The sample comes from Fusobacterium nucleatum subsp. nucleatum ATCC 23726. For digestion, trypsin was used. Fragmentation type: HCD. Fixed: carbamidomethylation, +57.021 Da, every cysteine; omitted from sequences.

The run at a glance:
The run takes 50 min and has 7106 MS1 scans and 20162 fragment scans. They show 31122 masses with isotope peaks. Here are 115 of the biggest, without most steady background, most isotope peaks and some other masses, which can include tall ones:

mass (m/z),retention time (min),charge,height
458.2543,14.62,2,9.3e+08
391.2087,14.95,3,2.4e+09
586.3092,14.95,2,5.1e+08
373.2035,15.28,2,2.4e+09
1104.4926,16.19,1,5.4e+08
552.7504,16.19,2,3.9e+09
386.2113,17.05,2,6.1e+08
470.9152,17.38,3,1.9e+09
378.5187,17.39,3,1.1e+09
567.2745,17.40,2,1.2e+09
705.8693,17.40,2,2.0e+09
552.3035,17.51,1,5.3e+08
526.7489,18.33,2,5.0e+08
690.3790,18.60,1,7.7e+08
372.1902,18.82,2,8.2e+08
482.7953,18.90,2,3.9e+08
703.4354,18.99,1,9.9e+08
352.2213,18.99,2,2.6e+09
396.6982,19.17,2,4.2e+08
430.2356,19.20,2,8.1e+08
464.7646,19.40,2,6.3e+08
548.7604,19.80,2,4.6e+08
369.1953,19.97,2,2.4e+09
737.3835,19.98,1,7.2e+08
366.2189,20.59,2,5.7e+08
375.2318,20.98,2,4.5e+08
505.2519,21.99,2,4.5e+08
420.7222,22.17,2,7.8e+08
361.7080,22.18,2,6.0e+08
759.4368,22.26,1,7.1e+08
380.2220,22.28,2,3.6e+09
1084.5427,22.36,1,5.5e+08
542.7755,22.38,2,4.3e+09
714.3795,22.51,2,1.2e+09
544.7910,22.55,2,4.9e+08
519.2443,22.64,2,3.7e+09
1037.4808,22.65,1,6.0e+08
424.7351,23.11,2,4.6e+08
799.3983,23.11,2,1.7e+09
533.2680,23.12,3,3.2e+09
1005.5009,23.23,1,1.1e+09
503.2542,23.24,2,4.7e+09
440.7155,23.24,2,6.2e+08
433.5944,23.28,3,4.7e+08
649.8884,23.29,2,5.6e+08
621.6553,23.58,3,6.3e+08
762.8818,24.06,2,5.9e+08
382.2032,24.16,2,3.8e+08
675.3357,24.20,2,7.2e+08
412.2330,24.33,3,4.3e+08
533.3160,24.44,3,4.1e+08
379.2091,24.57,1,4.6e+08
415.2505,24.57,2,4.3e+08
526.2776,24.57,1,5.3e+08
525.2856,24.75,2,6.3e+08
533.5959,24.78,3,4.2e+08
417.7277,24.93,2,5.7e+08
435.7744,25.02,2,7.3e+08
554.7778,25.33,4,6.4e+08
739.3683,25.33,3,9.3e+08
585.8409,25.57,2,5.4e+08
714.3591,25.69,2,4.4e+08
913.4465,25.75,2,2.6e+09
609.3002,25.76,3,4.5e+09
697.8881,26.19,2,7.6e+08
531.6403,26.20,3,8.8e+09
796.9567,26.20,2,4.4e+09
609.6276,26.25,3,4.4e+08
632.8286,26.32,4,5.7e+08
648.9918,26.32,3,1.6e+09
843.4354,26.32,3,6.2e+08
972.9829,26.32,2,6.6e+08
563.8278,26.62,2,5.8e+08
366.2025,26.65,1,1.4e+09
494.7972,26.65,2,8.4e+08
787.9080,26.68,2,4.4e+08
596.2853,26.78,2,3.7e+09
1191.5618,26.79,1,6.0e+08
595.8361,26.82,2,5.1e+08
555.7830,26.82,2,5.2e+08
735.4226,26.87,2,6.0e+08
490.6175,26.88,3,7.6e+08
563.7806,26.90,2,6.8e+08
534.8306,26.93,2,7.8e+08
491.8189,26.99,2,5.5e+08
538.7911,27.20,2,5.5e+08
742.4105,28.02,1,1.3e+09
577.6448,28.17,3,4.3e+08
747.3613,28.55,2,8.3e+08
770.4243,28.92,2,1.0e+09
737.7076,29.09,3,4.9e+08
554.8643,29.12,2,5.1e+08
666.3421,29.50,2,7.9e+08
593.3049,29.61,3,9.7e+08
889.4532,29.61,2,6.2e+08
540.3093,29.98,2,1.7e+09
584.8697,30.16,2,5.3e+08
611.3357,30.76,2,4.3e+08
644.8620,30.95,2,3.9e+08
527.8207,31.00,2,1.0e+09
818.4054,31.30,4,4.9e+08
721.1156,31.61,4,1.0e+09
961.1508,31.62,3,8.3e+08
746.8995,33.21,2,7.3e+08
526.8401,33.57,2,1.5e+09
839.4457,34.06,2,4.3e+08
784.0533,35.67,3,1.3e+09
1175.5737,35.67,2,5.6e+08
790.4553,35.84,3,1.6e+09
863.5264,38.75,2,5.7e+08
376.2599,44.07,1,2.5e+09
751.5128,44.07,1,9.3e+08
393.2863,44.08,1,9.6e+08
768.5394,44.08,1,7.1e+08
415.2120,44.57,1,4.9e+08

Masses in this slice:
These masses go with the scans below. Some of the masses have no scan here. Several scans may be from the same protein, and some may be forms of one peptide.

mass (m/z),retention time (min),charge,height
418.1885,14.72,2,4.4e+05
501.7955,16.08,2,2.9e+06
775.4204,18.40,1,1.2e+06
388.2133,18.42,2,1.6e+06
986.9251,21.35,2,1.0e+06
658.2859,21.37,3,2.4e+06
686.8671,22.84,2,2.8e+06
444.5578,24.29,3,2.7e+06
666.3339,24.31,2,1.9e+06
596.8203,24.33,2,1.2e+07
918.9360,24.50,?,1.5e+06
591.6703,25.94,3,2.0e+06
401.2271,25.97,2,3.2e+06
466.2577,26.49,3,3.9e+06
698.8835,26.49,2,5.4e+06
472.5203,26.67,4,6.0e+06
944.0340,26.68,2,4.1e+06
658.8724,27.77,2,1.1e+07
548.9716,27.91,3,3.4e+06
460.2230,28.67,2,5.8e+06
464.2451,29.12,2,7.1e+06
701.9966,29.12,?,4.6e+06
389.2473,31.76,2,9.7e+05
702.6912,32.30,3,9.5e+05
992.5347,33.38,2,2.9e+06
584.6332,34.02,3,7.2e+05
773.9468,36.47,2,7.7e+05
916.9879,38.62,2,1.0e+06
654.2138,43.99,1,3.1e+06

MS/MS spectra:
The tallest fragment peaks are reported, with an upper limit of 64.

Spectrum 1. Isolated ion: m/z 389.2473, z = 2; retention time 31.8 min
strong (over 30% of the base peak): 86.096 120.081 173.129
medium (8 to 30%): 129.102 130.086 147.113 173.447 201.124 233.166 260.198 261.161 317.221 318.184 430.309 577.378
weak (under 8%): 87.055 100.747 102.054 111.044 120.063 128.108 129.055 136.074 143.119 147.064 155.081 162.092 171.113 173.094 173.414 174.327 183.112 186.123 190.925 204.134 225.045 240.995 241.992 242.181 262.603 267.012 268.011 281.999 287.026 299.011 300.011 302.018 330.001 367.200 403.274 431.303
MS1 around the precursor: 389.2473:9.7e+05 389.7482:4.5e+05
Annotated peaks: 147.113 -> y1, 260.198 -> y2, 317.221 -> y3, 430.309 -> y4, 577.378 -> y5, 201.124 -> b2, 129.102 -> y1-H2O, 130.086 -> y1-NH3, 183.112 -> b2-H2O, 173.129 -> a2, 143.119 -> LG-CO internal, 171.113 -> LG internal, 233.166 -> LF-CO internal, 261.161 -> LF internal, 318.184 -> FLG internal, 86.096 -> imm L/I, 120.081 -> imm F
Top hit: SLFLGLK
Assignment confidence: probable
Source protein: ATP synthase, subunit C (ntpC, D5RFM9)

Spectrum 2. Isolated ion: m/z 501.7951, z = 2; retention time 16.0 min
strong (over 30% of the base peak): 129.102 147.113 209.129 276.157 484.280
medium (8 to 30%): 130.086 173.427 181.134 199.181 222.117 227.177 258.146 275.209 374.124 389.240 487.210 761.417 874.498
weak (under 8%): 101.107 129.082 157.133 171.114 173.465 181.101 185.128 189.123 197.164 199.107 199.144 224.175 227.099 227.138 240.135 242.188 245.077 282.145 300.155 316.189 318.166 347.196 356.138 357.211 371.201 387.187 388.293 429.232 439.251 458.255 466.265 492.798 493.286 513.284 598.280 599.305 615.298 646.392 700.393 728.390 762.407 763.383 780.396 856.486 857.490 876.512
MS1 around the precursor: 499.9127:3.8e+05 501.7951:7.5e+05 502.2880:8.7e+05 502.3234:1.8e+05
Annotated peaks: 147.113 -> y1, 275.209 -> y2, 388.293 -> y3, 646.392 -> y5, 761.417 -> y6, 874.498 -> y7, 242.188 -> b2, 357.211 -> b3, 615.298 -> b5, 728.390 -> b6, 856.486 -> b7, 129.102 -> y1-H2O, 130.086 -> y1-NH3, 429.232 -> y7-NH3²⁺, 224.175 -> b2-H2O, 598.280 -> b5-NH3, 101.107 -> a1, 700.393 -> a6, 492.798 -> precursor-H2O²⁺, 493.286 -> precursor-NH3²⁺, 857.490 -> b7 iso1
Top hit: KLDEEIKK
Assignment confidence: probable
Source protein: Thiamine biosynthesis protein (HMPREF0397_0208, D5RAH3)

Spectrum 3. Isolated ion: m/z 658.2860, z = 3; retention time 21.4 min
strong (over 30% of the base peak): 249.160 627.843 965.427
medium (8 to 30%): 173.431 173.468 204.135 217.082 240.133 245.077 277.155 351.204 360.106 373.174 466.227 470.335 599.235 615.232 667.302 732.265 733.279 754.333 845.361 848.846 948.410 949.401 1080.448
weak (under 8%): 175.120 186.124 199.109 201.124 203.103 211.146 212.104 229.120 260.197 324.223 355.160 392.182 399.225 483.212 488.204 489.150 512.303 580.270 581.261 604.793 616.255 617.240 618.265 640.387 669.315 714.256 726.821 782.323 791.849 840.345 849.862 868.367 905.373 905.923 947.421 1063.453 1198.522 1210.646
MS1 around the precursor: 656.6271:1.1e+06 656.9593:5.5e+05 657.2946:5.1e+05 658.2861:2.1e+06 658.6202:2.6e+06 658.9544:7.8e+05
Annotated peaks: 204.135 -> y2, 351.204 -> y3, 466.227 -> y4, 580.270 -> y5, 667.302 -> y6, 754.333 -> y7, 868.367 -> y8, 965.427 -> y9, 483.212 -> y9²⁺, 1080.448 -> y10, 669.315 -> y12²⁺, 726.821 -> y13²⁺, 848.846 -> y15²⁺, 277.155 -> b2, 392.182 -> b3, 186.124 -> y2-H2O, 947.421 -> y9-H2O, 948.410 -> y9-NH3, 1063.453 -> y10-NH3, 782.323 -> y14-H2O²⁺, 840.345 -> y15-NH3²⁺, 905.373 -> b16-NH3²⁺, 249.160 -> a2, 212.104 -> PN internal, 217.082 -> DE-CO internal, 245.077 -> DE internal, 615.232 -> PNSSND internal
Top hit: YLDEDEKDPNSSNDFGK
Assignment confidence: secure
Source protein: Glucose-1-phosphate adenylyltransferase (glgC, Q8RF63)

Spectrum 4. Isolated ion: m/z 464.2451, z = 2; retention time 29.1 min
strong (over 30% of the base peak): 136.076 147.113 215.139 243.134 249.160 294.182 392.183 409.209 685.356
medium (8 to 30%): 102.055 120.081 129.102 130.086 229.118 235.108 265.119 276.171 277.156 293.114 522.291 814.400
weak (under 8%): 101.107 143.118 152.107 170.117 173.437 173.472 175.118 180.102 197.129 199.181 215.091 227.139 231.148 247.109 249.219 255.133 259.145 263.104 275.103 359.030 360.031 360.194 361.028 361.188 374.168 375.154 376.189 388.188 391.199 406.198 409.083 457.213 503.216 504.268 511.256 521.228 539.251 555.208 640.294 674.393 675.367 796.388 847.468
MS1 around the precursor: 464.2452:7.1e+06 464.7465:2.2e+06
Annotated peaks: 147.113 -> y1, 294.182 -> y2, 409.209 -> y3, 522.291 -> y4, 685.356 -> y5, 814.400 -> y6, 243.134 -> b2, 406.198 -> b3, 129.102 -> y1-H2O, 130.086 -> y1-NH3, 276.171 -> y2-H2O, 277.156 -> y2-NH3, 391.199 -> y3-H2O, 392.183 -> y3-NH3, 796.388 -> y6-H2O, 388.188 -> b3-H2O, 215.139 -> a2, 229.118 -> ID internal, 235.108 -> DF-CO internal, 263.104 -> DF internal, 265.119 -> EY-CO internal, 275.103 -> EY-H2O internal, 293.114 -> EY internal, 376.189 -> IDF internal, 521.228 -> EYID internal, 539.251 -> YIDF internal, 101.107 -> imm K, 102.055 -> imm E, 120.081 -> imm F, 136.076 -> imm Y
Top hit: LEYIDFK
Assignment confidence: secure
Source protein: Thiamine biosynthesis protein (HMPREF0397_0208, D5RAH3)

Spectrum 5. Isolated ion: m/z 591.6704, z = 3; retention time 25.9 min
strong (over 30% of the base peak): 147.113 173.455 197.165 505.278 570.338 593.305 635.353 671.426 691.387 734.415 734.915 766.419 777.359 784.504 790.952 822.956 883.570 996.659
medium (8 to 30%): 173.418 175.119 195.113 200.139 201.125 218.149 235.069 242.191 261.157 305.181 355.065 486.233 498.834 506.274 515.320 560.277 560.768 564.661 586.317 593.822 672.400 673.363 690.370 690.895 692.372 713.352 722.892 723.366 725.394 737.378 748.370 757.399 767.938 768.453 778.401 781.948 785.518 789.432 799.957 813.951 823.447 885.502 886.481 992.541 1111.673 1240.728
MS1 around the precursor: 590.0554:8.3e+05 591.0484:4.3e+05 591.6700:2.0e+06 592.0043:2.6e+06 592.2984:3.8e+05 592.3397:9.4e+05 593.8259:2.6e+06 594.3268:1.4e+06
Annotated peaks: 147.113 -> y1, 218.149 -> y2, 305.181 -> y3, 515.320 -> y5, 671.426 -> y6, 784.504 -> y7, 883.570 -> y8, 996.659 -> y9, 498.834 -> y9²⁺, 1111.673 -> y10, 1240.728 -> y11, 722.892 -> y13²⁺, 766.419 -> y14²⁺, 822.956 -> y15²⁺, 777.359 -> b7, 734.915 -> b13²⁺, 813.951 -> b15²⁺, 200.139 -> y2-H2O, 201.125 -> y2-NH3, 690.895 -> y13-CH4SO²⁺, 734.415 -> y14-CH4SO²⁺, 757.399 -> y14-H2O²⁺, 790.952 -> y15-CH4SO²⁺, 713.352 -> b7-CH4SO, 570.338 -> precursor-CH4SO³⁺
Top hit: KLSGM[Oxidation]EDLVLRPLSAK
Assignment confidence: secure
Source protein: Thiamine biosynthesis protein (HMPREF0397_0208, D5RAH3)

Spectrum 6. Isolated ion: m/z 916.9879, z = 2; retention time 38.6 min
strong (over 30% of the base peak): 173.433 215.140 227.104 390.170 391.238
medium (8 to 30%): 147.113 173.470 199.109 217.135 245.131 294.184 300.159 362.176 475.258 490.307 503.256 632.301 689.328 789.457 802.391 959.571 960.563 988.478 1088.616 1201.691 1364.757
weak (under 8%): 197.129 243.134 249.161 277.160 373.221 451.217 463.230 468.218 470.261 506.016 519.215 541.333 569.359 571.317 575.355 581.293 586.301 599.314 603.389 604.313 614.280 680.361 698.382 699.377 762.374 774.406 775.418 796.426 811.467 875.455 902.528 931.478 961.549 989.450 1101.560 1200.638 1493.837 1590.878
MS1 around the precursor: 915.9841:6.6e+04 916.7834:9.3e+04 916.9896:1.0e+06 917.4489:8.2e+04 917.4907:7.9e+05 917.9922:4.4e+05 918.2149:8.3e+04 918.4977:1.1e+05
Annotated peaks: 147.113 -> y1, 294.184 -> y2, 391.238 -> y3, 490.307 -> y4, 603.389 -> y5, 789.457 -> y7, 902.528 -> y8, 959.571 -> y9, 1088.616 -> y10, 1201.691 -> y11, 1364.757 -> y12, 1590.878 -> y14, 243.134 -> b2, 632.301 -> b5, 1101.560 -> b10, 277.160 -> y2-NH3, 451.217 -> b4-H2O, 614.280 -> b5-H2O, 215.140 -> a2, 197.129 -> VP internal, 199.109 -> PE-CO internal, 217.135 -> PF-CO internal, 227.104 -> PE internal, 245.131 -> PF internal, 300.159 -> LEG internal, 390.170 -> PEY internal, 503.256 -> IPEY internal
Top hit: EIPEYLEGIGELVPFK
Assignment confidence: secure
Source protein: Citrate lyase alpha chain (citF, D5RB15)

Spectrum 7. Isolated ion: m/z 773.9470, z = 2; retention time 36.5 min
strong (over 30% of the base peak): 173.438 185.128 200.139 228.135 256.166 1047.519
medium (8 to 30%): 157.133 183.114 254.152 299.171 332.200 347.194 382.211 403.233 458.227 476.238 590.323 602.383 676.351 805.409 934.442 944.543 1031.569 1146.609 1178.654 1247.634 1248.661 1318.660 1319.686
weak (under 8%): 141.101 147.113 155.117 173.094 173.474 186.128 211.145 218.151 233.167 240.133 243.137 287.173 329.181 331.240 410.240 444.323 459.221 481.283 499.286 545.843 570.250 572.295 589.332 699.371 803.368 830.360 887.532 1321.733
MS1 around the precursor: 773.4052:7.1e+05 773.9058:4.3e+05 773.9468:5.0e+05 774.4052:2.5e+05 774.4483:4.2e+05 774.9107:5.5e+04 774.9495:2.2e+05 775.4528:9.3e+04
Annotated peaks: 147.113 -> y1, 331.240 -> y3, 444.323 -> y4, 602.383 -> y6, 887.532 -> y9, 944.543 -> y10, 1031.569 -> y11, 1178.654 -> y12, 185.128 -> b2, 256.166 -> b3, 699.371 -> b8-H2O, 157.133 -> a2, 228.135 -> GGL internal, 332.200 -> ALF internal
Top hit: ALALFSGGLDSALAIK
Assignment confidence: secure
Source protein: Thiamine biosynthesis protein (HMPREF0397_0208, D5RAH3)

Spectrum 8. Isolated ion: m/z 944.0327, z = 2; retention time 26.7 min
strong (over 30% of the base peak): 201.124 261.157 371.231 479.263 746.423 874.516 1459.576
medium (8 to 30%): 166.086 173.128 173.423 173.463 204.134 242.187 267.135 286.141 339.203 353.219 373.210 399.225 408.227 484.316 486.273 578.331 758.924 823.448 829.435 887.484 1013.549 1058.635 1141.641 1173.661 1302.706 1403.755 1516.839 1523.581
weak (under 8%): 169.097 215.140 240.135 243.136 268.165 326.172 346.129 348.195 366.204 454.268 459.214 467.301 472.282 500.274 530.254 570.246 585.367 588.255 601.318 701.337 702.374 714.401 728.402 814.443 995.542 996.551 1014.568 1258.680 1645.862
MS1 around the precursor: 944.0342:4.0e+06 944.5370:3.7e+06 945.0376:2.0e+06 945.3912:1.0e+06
Annotated peaks: 204.134 -> y2, 261.157 -> y3, 408.227 -> y4, 479.263 -> y5, 578.331 -> y6, 746.423 -> y8, 874.516 -> y9, 1058.635 -> y11, 1173.661 -> y12, 1302.706 -> y13, 1403.755 -> y14, 702.374 -> y14²⁺, 1516.839 -> y15, 758.924 -> y15²⁺, 1645.862 -> y16, 823.448 -> y16²⁺, 887.484 -> y17²⁺, 242.187 -> b2, 371.231 -> b3, 484.316 -> b4, 585.367 -> b5, 714.401 -> b6, 829.435 -> b7, 1013.549 -> b9, 1141.641 -> b10, 814.443 -> y16-H2O²⁺, 353.219 -> b3-H2O, 995.542 -> b9-H2O, 169.097 -> PA internal, 215.140 -> LT internal, 243.136 -> EL internal, 268.165 -> PAV internal, 339.203 -> PAVA internal, 486.273 -> PAVAF internal, 996.551 -> b9-H2O iso1
Top hit: LKELTEDLAKPAVAFGGK
Assignment confidence: uncertain
Not ruled out: LKELTEDIAKPAVAFGGK (uncertain)
I/L variants: identical fragment masses.
Source protein: Glucose-1-phosphate adenylyltransferase (glgC, Q8RF63)

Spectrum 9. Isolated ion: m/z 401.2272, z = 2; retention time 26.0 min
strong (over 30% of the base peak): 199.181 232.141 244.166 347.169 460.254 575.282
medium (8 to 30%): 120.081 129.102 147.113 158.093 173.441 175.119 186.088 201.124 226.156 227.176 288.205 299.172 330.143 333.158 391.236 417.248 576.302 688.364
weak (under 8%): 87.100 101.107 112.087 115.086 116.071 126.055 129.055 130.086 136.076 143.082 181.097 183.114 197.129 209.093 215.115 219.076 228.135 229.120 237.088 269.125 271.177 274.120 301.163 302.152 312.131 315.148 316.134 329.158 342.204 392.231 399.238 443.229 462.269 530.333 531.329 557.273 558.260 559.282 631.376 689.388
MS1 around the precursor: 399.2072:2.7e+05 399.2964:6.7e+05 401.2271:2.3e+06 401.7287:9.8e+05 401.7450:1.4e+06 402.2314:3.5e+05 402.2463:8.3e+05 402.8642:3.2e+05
Annotated peaks: 175.119 -> y1, 232.141 -> y2, 347.169 -> y3, 460.254 -> y4, 575.282 -> y5, 688.364 -> y6, 227.176 -> b2, 342.204 -> b3, 158.093 -> y1-NH3, 215.115 -> y2-NH3, 329.158 -> y3-H2O, 330.143 -> y3-NH3, 443.229 -> y4-NH3, 557.273 -> y5-H2O, 558.260 -> y5-NH3, 199.181 -> a2, 201.124 -> LD-CO internal, 229.120 -> LD internal, 112.087 -> imm R-NH3
Top hit: LLDIN[Deamidated]GR
Assignment confidence: secure
Source protein: Thiamine biosynthesis protein (HMPREF0397_0208, D5RAH3)

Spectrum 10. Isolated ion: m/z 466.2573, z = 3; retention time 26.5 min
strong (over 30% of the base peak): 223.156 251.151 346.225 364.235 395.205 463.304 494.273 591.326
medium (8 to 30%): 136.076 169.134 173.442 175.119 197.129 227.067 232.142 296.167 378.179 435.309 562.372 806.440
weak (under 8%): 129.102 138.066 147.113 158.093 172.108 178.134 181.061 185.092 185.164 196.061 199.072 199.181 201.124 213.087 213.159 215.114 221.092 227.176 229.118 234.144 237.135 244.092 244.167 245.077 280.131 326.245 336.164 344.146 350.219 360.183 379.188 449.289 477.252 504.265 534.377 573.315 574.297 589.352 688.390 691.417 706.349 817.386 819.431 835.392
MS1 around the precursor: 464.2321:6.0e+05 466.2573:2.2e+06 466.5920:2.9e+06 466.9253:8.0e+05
Annotated peaks: 175.119 -> y1, 232.142 -> y2, 395.205 -> y3, 494.273 -> y4, 591.326 -> y5, 296.167 -> y5²⁺, 706.349 -> y6, 835.392 -> y7, 251.151 -> b2, 364.235 -> b3, 463.304 -> b4, 562.372 -> b5, 691.417 -> b6, 806.440 -> b7, 158.093 -> y1-NH3, 215.114 -> y2-NH3, 378.179 -> y3-NH3, 574.297 -> y5-NH3, 817.386 -> y7-H2O, 346.225 -> b3-H2O, 223.156 -> a2, 435.309 -> a4, 534.377 -> a5, 169.134 -> PV-CO internal, 185.092 -> DP-CO internal, 185.164 -> LV-CO internal, 197.129 -> PV internal, 199.181 -> IL-CO internal, 201.124 -> VE-CO internal, 213.087 -> DP internal, 213.159 -> LV internal, 221.092 -> YG internal, 227.067 -> ED-H2O internal, 227.176 -> IL internal, 229.118 -> VE internal, 245.077 -> ED internal, 326.245 -> ILV internal, 344.146 -> VED internal, 136.076 -> imm Y
Top hit: HILVVEDPVYGR
Assignment confidence: secure
Source protein: Thiamine biosynthesis protein (HMPREF0397_0208, D5RAH3)

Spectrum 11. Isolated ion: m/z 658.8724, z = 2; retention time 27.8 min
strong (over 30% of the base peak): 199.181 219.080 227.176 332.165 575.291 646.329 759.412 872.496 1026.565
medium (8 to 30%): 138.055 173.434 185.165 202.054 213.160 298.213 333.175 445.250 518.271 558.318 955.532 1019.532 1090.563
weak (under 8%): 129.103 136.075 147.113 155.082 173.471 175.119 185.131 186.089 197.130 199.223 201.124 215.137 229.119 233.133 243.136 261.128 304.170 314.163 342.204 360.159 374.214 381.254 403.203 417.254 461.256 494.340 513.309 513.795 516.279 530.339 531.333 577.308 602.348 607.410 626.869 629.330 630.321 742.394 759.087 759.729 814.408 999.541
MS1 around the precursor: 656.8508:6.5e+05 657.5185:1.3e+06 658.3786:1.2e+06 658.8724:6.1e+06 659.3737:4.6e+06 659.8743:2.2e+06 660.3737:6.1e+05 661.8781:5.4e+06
Annotated peaks: 175.119 -> y1, 518.271 -> y5, 575.291 -> y6, 646.329 -> y7, 759.412 -> y8, 872.496 -> y9, 1019.532 -> y10, 1090.563 -> y11, 227.176 -> b2, 298.213 -> b3, 445.250 -> b4, 955.532 -> y10-CH4SO, 1026.565 -> y11-CH4SO, 199.181 -> a2, 417.254 -> a4, 626.869 -> precursor-CH4SO²⁺, 186.089 -> GQ internal, 219.080 -> AM[Oxidation] internal, 233.133 -> M[Oxidation]I-CO internal, 261.128 -> M[Oxidation]I internal, 332.165 -> IAM[Oxidation] internal, 374.214 -> M[Oxidation]IL internal
Top hit: IIAM[Oxidation]ILAGGQGTR
Assignment confidence: secure
Source protein: Glucose-1-phosphate adenylyltransferase (glgC, Q8RF63)

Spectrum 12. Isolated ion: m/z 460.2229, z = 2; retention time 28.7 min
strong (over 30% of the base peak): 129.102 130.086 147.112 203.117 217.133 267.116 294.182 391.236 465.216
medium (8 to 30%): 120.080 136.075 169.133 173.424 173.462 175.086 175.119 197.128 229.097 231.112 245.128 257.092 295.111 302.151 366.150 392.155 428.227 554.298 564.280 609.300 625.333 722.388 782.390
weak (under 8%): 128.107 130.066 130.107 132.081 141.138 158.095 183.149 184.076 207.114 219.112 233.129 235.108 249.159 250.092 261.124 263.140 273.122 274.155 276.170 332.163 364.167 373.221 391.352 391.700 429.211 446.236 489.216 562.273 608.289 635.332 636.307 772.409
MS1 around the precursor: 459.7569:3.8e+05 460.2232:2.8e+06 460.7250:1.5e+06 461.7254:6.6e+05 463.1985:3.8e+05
Annotated peaks: 147.112 -> y1, 294.182 -> y2, 391.236 -> y3, 554.298 -> y4, 625.333 -> y5, 772.409 -> y6, 295.111 -> b2, 366.150 -> b3, 129.102 -> y1-H2O, 130.086 -> y1-NH3, 276.170 -> y2-H2O, 231.112 -> b2-CH4SO, 302.151 -> b3-CH4SO, 465.216 -> b4-CH4SO, 267.116 -> a2, 428.227 -> precursor-CH4SO²⁺, 207.114 -> AY-CO internal, 217.133 -> PF-CO internal, 219.112 -> FA internal, 233.129 -> YP-CO internal, 235.108 -> AY internal, 245.128 -> PF internal, 261.124 -> YP internal, 332.163 -> AYP internal, 120.080 -> imm F, 136.075 -> imm Y, 130.107 -> y1-H2O iso1
Top hit: M[Oxidation]FAYPFK
Assignment confidence: secure
Source protein: Glucose-1-phosphate adenylyltransferase (glgC, Q8RF63)

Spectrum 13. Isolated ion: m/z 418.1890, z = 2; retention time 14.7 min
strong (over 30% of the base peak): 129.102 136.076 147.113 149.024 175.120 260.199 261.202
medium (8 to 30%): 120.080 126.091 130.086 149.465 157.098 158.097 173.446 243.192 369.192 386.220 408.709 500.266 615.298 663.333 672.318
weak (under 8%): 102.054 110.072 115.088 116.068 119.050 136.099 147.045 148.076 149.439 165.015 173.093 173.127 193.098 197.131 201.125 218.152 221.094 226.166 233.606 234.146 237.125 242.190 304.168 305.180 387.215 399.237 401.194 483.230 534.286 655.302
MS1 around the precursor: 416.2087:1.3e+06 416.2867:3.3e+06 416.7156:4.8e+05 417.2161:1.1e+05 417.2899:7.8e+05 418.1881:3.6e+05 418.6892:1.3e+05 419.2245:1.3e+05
Annotated peaks: 175.120 -> y1, 386.220 -> y3, 500.266 -> y4, 615.298 -> y5, 672.318 -> y6, 221.094 -> b2, 158.097 -> y1-NH3, 369.192 -> y3-NH3, 483.230 -> y4-NH3, 193.098 -> a2, 136.076 -> imm Y
Top hit: YGDNPNR
Assignment confidence: probable
Source protein: Glycine--tRNA ligase alpha subunit (glyQ, A0AAX3MB08)

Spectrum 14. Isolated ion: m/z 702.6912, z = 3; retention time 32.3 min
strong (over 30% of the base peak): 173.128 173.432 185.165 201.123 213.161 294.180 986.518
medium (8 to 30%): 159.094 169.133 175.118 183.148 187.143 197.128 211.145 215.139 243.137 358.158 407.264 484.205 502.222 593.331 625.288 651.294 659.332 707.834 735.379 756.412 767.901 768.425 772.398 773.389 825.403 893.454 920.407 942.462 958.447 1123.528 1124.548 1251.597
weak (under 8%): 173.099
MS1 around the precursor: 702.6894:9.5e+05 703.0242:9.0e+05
Annotated peaks: 294.180 -> y2, 407.264 -> y3, 593.331 -> y4, 756.412 -> y5, 893.454 -> y6, 1123.528 -> y8, 1251.597 -> y9, 767.901 -> y12²⁺, 825.403 -> y13²⁺, 213.161 -> b2, 185.165 -> a2, 358.158 -> LED internal, 159.094 -> imm W
Top hit: VLEDDGLLKDDHYWLFK
Assignment confidence: secure
Source protein: Thiamine biosynthesis protein (HMPREF0397_0208, D5RAH3)

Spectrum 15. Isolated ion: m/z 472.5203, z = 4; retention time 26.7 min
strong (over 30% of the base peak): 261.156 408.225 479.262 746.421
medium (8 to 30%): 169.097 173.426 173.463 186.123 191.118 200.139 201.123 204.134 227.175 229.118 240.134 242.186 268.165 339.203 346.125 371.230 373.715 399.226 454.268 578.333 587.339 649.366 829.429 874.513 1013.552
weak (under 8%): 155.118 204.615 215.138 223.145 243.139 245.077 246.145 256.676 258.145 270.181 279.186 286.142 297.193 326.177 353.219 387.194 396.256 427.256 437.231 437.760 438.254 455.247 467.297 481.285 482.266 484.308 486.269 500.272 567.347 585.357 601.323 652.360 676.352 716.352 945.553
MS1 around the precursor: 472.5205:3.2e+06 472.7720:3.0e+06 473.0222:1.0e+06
Annotated peaks: 204.134 -> y2, 261.156 -> y3, 408.225 -> y4, 204.615 -> y4²⁺, 479.262 -> y5, 240.134 -> y5²⁺, 578.333 -> y6, 649.366 -> y7, 746.421 -> y8, 373.715 -> y8²⁺, 874.513 -> y9, 437.760 -> y9²⁺, 945.553 -> y10, 587.339 -> y12²⁺, 242.186 -> b2, 371.230 -> b3, 484.308 -> b4, 585.357 -> b5, 829.429 -> b7, 1013.552 -> b9, 186.123 -> y2-H2O, 353.219 -> b3-H2O, 567.347 -> b5-H2O, 169.097 -> PA internal, 200.139 -> AK internal, 201.123 -> DL-CO internal, 215.138 -> LT internal, 229.118 -> DL internal, 245.077 -> ED internal, 258.145 -> KE internal, 268.165 -> PAV internal, 297.193 -> AKP internal, 339.203 -> PAVA internal, 346.125 -> TED internal, 486.269 -> PAVAF internal
Top hit: LKELTEDLAKPAVAFGGK
Assignment confidence: uncertain
Not ruled out: LKELTEDIAKPAVAFGGK (uncertain)
I/L variants: identical fragment masses.
Source protein: Glucose-1-phosphate adenylyltransferase (glgC, Q8RF63)

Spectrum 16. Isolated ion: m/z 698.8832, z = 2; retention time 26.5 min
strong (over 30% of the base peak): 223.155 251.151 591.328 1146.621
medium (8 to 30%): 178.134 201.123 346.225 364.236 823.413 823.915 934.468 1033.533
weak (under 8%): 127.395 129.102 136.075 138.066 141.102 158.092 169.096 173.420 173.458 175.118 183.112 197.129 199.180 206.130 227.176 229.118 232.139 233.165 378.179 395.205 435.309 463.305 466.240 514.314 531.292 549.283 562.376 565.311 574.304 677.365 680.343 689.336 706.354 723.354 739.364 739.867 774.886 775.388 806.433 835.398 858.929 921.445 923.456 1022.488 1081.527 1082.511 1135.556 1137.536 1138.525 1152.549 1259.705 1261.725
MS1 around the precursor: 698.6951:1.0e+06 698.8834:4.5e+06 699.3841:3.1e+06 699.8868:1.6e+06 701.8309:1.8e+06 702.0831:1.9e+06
Same neutral mass as scan 10, in a different charge state and at about the same time. The peaks in common include that scan's b4, b5, y1, y2, y3, y5, y6 and y7.
Annotated peaks: 175.118 -> y1, 232.139 -> y2, 395.205 -> y3, 591.328 -> y5, 706.354 -> y6, 835.398 -> y7, 934.468 -> y8, 1033.533 -> y9, 1146.621 -> y10, 1259.705 -> y11, 251.151 -> b2, 364.236 -> b3, 463.305 -> b4, 562.376 -> b5, 158.092 -> y1-NH3, 378.179 -> y3-NH3, 574.304 -> y5-NH3, 346.225 -> b3-H2O, 223.155 -> a2, 435.309 -> a4, 197.129 -> PV internal, 199.180 -> IL-CO internal, 201.123 -> VE-CO internal, 227.176 -> IL internal, 229.118 -> VE internal, 136.075 -> imm Y
Top hit: HILVVEDPVYGR
Assignment confidence: secure
Source protein: Thiamine biosynthesis protein (HMPREF0397_0208, D5RAH3)

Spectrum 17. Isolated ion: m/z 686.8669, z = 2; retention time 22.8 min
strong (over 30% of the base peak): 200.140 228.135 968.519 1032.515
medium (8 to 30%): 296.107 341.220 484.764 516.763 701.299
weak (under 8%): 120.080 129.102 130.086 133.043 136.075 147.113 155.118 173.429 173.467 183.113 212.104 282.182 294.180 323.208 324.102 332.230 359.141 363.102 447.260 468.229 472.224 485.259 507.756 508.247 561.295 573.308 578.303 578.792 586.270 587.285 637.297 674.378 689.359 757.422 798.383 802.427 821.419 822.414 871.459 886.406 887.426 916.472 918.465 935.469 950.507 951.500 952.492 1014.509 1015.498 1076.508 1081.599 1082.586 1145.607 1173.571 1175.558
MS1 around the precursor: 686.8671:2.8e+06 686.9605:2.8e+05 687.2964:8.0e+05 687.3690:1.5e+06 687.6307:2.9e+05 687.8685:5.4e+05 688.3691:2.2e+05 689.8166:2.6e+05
Annotated peaks: 147.113 -> y1, 332.230 -> y3, 447.260 -> y4, 561.295 -> y5, 674.378 -> y6, 821.419 -> y7, 935.469 -> y8, 468.229 -> y8²⁺, 1032.515 -> y9, 516.763 -> y9²⁺, 1145.607 -> y10, 573.308 -> y10²⁺, 228.135 -> b2, 341.220 -> b3, 129.102 -> y1-H2O, 130.086 -> y1-NH3, 757.422 -> y7-CH4SO, 968.519 -> y9-CH4SO, 1014.509 -> y9-H2O, 1015.498 -> y9-NH3, 484.764 -> y9-CH4SO²⁺, 507.756 -> y9-H2O²⁺, 508.247 -> y9-NH3²⁺, 1081.599 -> y10-CH4SO, 323.208 -> b3-H2O, 200.140 -> a2, 212.104 -> PN internal, 359.141 -> PNM[Oxidation] internal, 472.224 -> IPNM[Oxidation] internal, 586.270 -> PNM[Oxidation]LN internal, 701.299 -> PNM[Oxidation]LND internal
Top hit: NIIPNM[Oxidation]LNDGKK
Assignment confidence: secure
Source protein: Glucose-1-phosphate adenylyltransferase (glgC, Q8RF63)

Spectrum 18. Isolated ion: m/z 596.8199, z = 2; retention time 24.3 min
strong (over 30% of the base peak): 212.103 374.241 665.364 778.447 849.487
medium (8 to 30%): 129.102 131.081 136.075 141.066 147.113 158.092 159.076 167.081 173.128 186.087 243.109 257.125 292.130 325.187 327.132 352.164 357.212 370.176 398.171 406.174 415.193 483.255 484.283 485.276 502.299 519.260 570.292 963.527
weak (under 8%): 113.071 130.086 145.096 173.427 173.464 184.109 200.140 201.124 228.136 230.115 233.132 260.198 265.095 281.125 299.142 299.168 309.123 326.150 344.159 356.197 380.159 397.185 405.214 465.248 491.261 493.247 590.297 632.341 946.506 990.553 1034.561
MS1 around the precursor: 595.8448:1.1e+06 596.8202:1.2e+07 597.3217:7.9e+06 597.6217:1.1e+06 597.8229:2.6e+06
Annotated peaks: 147.113 -> y1, 260.198 -> y2, 374.241 -> y3, 502.299 -> y4, 665.364 -> y5, 778.447 -> y6, 849.487 -> y7, 963.527 -> y8, 1034.561 -> y9, 159.076 -> b2, 230.115 -> b3, 344.159 -> b4, 415.193 -> b5, 129.102 -> y1-H2O, 130.086 -> y1-NH3, 357.212 -> y3-NH3, 485.276 -> y4-NH3, 946.506 -> y8-NH3, 141.066 -> b2-H2O, 212.103 -> b3-H2O, 326.150 -> b4-H2O, 327.132 -> b4-NH3, 397.185 -> b5-H2O, 398.171 -> b5-NH3, 131.081 -> a2, 158.092 -> AN-CO internal, 186.087 -> AN internal, 200.140 -> NI-CO internal, 228.136 -> NI internal, 243.109 -> QN internal, 257.125 -> ANA internal, 292.130 -> YQ internal, 405.214 -> IYQ internal, 406.174 -> YQN internal, 519.260 -> IYQN internal, 136.075 -> imm Y
Top hit: GTANAIYQNIK
Assignment confidence: secure
Source protein: Glucose-1-phosphate adenylyltransferase (glgC, Q8RF63)

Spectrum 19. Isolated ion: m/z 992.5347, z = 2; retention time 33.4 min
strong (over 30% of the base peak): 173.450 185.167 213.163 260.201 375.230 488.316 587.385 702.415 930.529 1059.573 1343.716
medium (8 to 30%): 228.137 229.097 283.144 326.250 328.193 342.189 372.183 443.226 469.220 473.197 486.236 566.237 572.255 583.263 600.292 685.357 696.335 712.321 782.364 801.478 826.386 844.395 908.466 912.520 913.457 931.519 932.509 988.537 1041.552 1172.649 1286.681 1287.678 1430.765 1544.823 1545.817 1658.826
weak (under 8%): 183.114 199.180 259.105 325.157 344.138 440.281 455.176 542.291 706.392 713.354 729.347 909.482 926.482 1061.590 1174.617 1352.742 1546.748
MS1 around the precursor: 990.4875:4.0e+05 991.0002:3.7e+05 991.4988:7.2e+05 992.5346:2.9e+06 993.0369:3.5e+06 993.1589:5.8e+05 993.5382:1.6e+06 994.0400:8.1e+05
Annotated peaks: 260.201 -> y2, 375.230 -> y3, 488.316 -> y4, 587.385 -> y5, 702.415 -> y6, 801.478 -> y7, 930.529 -> y8, 1059.573 -> y9, 1172.649 -> y10, 1343.716 -> y12, 1430.765 -> y13, 1544.823 -> y14, 1658.826 -> y15, 213.163 -> b2, 326.250 -> b3, 912.520 -> y8-H2O, 1041.552 -> y9-H2O, 185.167 -> a2, 228.137 -> LN internal, 229.097 -> NN internal, 328.193 -> DVL internal, 372.183 -> LEE internal, 473.197 -> EEVD internal, 1545.817 -> y14 iso1
Top hit: VILNNSGNLEEVDVLDLK
Assignment confidence: secure
Source protein: Thiamine biosynthesis protein (HMPREF0397_0208, D5RAH3)

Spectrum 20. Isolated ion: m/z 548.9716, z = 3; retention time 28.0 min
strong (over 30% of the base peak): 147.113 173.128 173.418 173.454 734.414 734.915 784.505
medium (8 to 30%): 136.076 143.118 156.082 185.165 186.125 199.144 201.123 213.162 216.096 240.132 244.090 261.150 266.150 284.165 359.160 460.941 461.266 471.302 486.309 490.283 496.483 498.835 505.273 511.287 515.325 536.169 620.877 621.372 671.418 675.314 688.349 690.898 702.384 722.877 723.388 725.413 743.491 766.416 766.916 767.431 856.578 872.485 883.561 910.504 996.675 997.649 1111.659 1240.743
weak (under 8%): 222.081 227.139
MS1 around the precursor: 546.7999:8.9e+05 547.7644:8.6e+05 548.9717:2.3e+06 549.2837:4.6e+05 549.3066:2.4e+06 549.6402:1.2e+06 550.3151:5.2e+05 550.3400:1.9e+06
Compared with scan 5, this peptide measures about 128.10 Da lighter. Shared peaks include that scan's y5, y6, y7, y8, y9, y9²⁺, y11 and y14²⁺.
Annotated peaks: 147.113 -> y1, 515.325 -> y5, 671.418 -> y6, 784.505 -> y7, 883.561 -> y8, 996.675 -> y9, 498.835 -> y9²⁺, 1240.743 -> y11, 620.877 -> y11²⁺, 766.416 -> y14²⁺, 201.123 -> b2, 734.414 -> y14-CH4SO²⁺, 240.132 -> b3-H2O, 173.128 -> a2, 734.915 -> y14-CH4SO²⁺ iso1, 766.916 -> y14²⁺ iso1
Top hit: LSGM[Oxidation]EDLVLRPLSAK
Assignment confidence: secure
Source protein: Thiamine biosynthesis protein (HMPREF0397_0208, D5RAH3)

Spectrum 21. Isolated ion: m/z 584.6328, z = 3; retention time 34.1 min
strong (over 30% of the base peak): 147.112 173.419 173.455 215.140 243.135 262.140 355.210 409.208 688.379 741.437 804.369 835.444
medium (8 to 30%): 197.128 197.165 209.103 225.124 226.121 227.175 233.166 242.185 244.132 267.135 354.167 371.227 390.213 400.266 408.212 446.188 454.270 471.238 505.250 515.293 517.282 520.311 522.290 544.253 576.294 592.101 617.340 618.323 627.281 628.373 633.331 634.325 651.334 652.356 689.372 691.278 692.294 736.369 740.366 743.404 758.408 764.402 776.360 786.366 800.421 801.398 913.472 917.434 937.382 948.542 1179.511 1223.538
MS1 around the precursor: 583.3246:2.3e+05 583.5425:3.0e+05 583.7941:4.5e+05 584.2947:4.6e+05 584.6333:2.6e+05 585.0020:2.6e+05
Annotated peaks: 147.112 -> y1, 355.210 -> y3, 454.270 -> y4, 617.340 -> y5, 688.379 -> y6, 835.444 -> y7, 948.542 -> y8, 691.278 -> b6, 804.369 -> b7, 917.434 -> b8, 627.281 -> b6-CH4SO, 740.366 -> b7-CH4SO, 776.360 -> a7, 471.238 -> AYVH internal
Top hit: M[Oxidation]PYGPEIIFAYVHAK
Assignment confidence: probable
Source protein: ATP synthase, subunit C (ntpC, D5RFM9)

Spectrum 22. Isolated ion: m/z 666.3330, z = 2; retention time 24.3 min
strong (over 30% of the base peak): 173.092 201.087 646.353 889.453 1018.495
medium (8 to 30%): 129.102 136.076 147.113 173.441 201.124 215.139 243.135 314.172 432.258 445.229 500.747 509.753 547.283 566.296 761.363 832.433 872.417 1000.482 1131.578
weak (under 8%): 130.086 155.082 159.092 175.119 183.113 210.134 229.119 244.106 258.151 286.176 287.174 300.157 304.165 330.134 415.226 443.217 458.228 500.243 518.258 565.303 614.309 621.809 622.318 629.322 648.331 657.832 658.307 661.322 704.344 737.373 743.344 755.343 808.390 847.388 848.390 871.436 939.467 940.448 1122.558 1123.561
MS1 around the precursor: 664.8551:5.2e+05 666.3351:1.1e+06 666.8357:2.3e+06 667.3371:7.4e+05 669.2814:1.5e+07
Annotated peaks: 147.113 -> y1, 432.258 -> y3, 547.283 -> y4, 646.353 -> y5, 832.433 -> y6, 889.453 -> y7, 445.229 -> y7²⁺, 1018.495 -> y8, 509.753 -> y8²⁺, 1131.578 -> y9, 566.296 -> y9²⁺, 201.087 -> b2, 314.172 -> b3, 443.217 -> b4, 500.243 -> b5, 129.102 -> y1-H2O, 130.086 -> y1-NH3, 415.226 -> y3-NH3, 629.322 -> y5-NH3, 871.436 -> y7-H2O, 872.417 -> y7-NH3, 1000.482 -> y8-H2O, 500.747 -> y8-H2O²⁺, 621.809 -> y10-H2O²⁺, 173.092 -> a2, 286.176 -> a3, 657.832 -> precursor-NH3²⁺, 215.139 -> EI-CO internal, 243.135 -> EI internal, 244.106 -> GW internal, 300.157 -> IEG internal, 159.092 -> imm W
Top hit: AEIEGWVDREK
Assignment confidence: secure
Source protein: Thiamine biosynthesis protein (HMPREF0397_0208, D5RAH3)

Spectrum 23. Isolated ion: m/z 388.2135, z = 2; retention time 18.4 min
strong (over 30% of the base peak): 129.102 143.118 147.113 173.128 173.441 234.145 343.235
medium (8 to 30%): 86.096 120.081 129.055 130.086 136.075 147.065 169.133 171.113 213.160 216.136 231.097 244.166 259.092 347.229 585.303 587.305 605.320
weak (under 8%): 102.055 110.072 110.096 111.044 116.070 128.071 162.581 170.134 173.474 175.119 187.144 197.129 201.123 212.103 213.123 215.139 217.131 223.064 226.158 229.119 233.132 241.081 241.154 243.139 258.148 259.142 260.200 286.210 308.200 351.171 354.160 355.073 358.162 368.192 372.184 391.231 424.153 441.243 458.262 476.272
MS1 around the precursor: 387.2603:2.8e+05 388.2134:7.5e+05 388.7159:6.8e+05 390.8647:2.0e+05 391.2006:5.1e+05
Annotated peaks: 147.113 -> y1, 234.145 -> y2, 347.229 -> y3, 476.272 -> y4, 605.320 -> y5, 171.113 -> b2, 129.102 -> y1-H2O, 130.086 -> y1-NH3, 216.136 -> y2-H2O, 458.262 -> y4-H2O, 587.305 -> y5-H2O, 143.118 -> a2, 86.096 -> imm L/I, 102.055 -> imm E
Top hit: GLEELSK
Assignment confidence: probable
Source protein: Anaerobic sulfite reductase subunit AsrA (asrA, A0A3P1VY99)

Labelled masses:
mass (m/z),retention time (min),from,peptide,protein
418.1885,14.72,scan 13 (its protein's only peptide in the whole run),YGDNPNR,glyQ (rests on one peptide)
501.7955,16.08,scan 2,KLDEEIKK,Thiamine biosynthesis protein (D5RAH3)
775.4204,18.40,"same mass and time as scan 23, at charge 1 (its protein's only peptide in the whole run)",GLEELSK,asrA (rests on one peptide)
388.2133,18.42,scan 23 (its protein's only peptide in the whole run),GLEELSK,asrA (rests on one peptide)
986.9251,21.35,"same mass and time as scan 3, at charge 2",YLDEDEKDPNSSNDFGK,glgC
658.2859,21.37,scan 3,YLDEDEKDPNSSNDFGK,glgC
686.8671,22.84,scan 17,NIIPNM[Oxidation]LNDGKK,glgC
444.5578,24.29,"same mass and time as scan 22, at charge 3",AEIEGWVDREK,Thiamine biosynthesis protein (D5RAH3)
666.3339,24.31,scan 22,AEIEGWVDREK,Thiamine biosynthesis protein (D5RAH3)
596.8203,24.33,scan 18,GTANAIYQNIK,glgC
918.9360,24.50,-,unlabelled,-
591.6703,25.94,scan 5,KLSGM[Oxidation]EDLVLRPLSAK,Thiamine biosynthesis protein (D5RAH3)
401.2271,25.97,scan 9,LLDIN[Deamidated]GR,Thiamine biosynthesis protein (D5RAH3)
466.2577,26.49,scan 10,HILVVEDPVYGR,Thiamine biosynthesis protein (D5RAH3)
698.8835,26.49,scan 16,HILVVEDPVYGR,Thiamine biosynthesis protein (D5RAH3)
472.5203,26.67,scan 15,LKELTEDLAKPAVAFGGK (I or L uncertain),glgC
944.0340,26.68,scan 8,LKELTEDLAKPAVAFGGK (I or L uncertain),glgC
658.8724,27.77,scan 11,IIAM[Oxidation]ILAGGQGTR,glgC
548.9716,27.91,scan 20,LSGM[Oxidation]EDLVLRPLSAK,Thiamine biosynthesis protein (D5RAH3)
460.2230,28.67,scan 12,M[Oxidation]FAYPFK,glgC
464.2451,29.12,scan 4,LEYIDFK,Thiamine biosynthesis protein (D5RAH3)
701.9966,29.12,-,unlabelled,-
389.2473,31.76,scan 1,SLFLGLK,ntpC
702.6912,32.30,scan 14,VLEDDGLLKDDHYWLFK,Thiamine biosynthesis protein (D5RAH3)
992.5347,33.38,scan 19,VILNNSGNLEEVDVLDLK,Thiamine biosynthesis protein (D5RAH3)
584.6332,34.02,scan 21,M[Oxidation]PYGPEIIFAYVHAK,ntpC
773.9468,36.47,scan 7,ALALFSGGLDSALAIK,Thiamine biosynthesis protein (D5RAH3)
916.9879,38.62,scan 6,EIPEYLEGIGELVPFK,citF
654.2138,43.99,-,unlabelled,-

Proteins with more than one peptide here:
- Scans 1 and 21: 2 peptides of ATP synthase, subunit C (ntpC, D5RFM9). These scans cover residues 251-257 and 287-301 of its 333 residues.
- Scans 2, 4, 5, 7, 9, 10, 14, 16, 19, 20 and 22: 10 peptides of Thiamine biosynthesis protein (HMPREF0397_0208, D5RAH3). These scans cover residues 6-21, 58-64, 67-78, 131-146, 153-170, 207-223 and 304-329 of its 333 residues.
- Scans 3, 8, 11, 12, 15, 17 and 18: 6 peptides of Glucose-1-phosphate adenylyltransferase (glgC, Q8RF63). These scans cover residues 8-38, 105-115 and 208-243 of its 384 residues.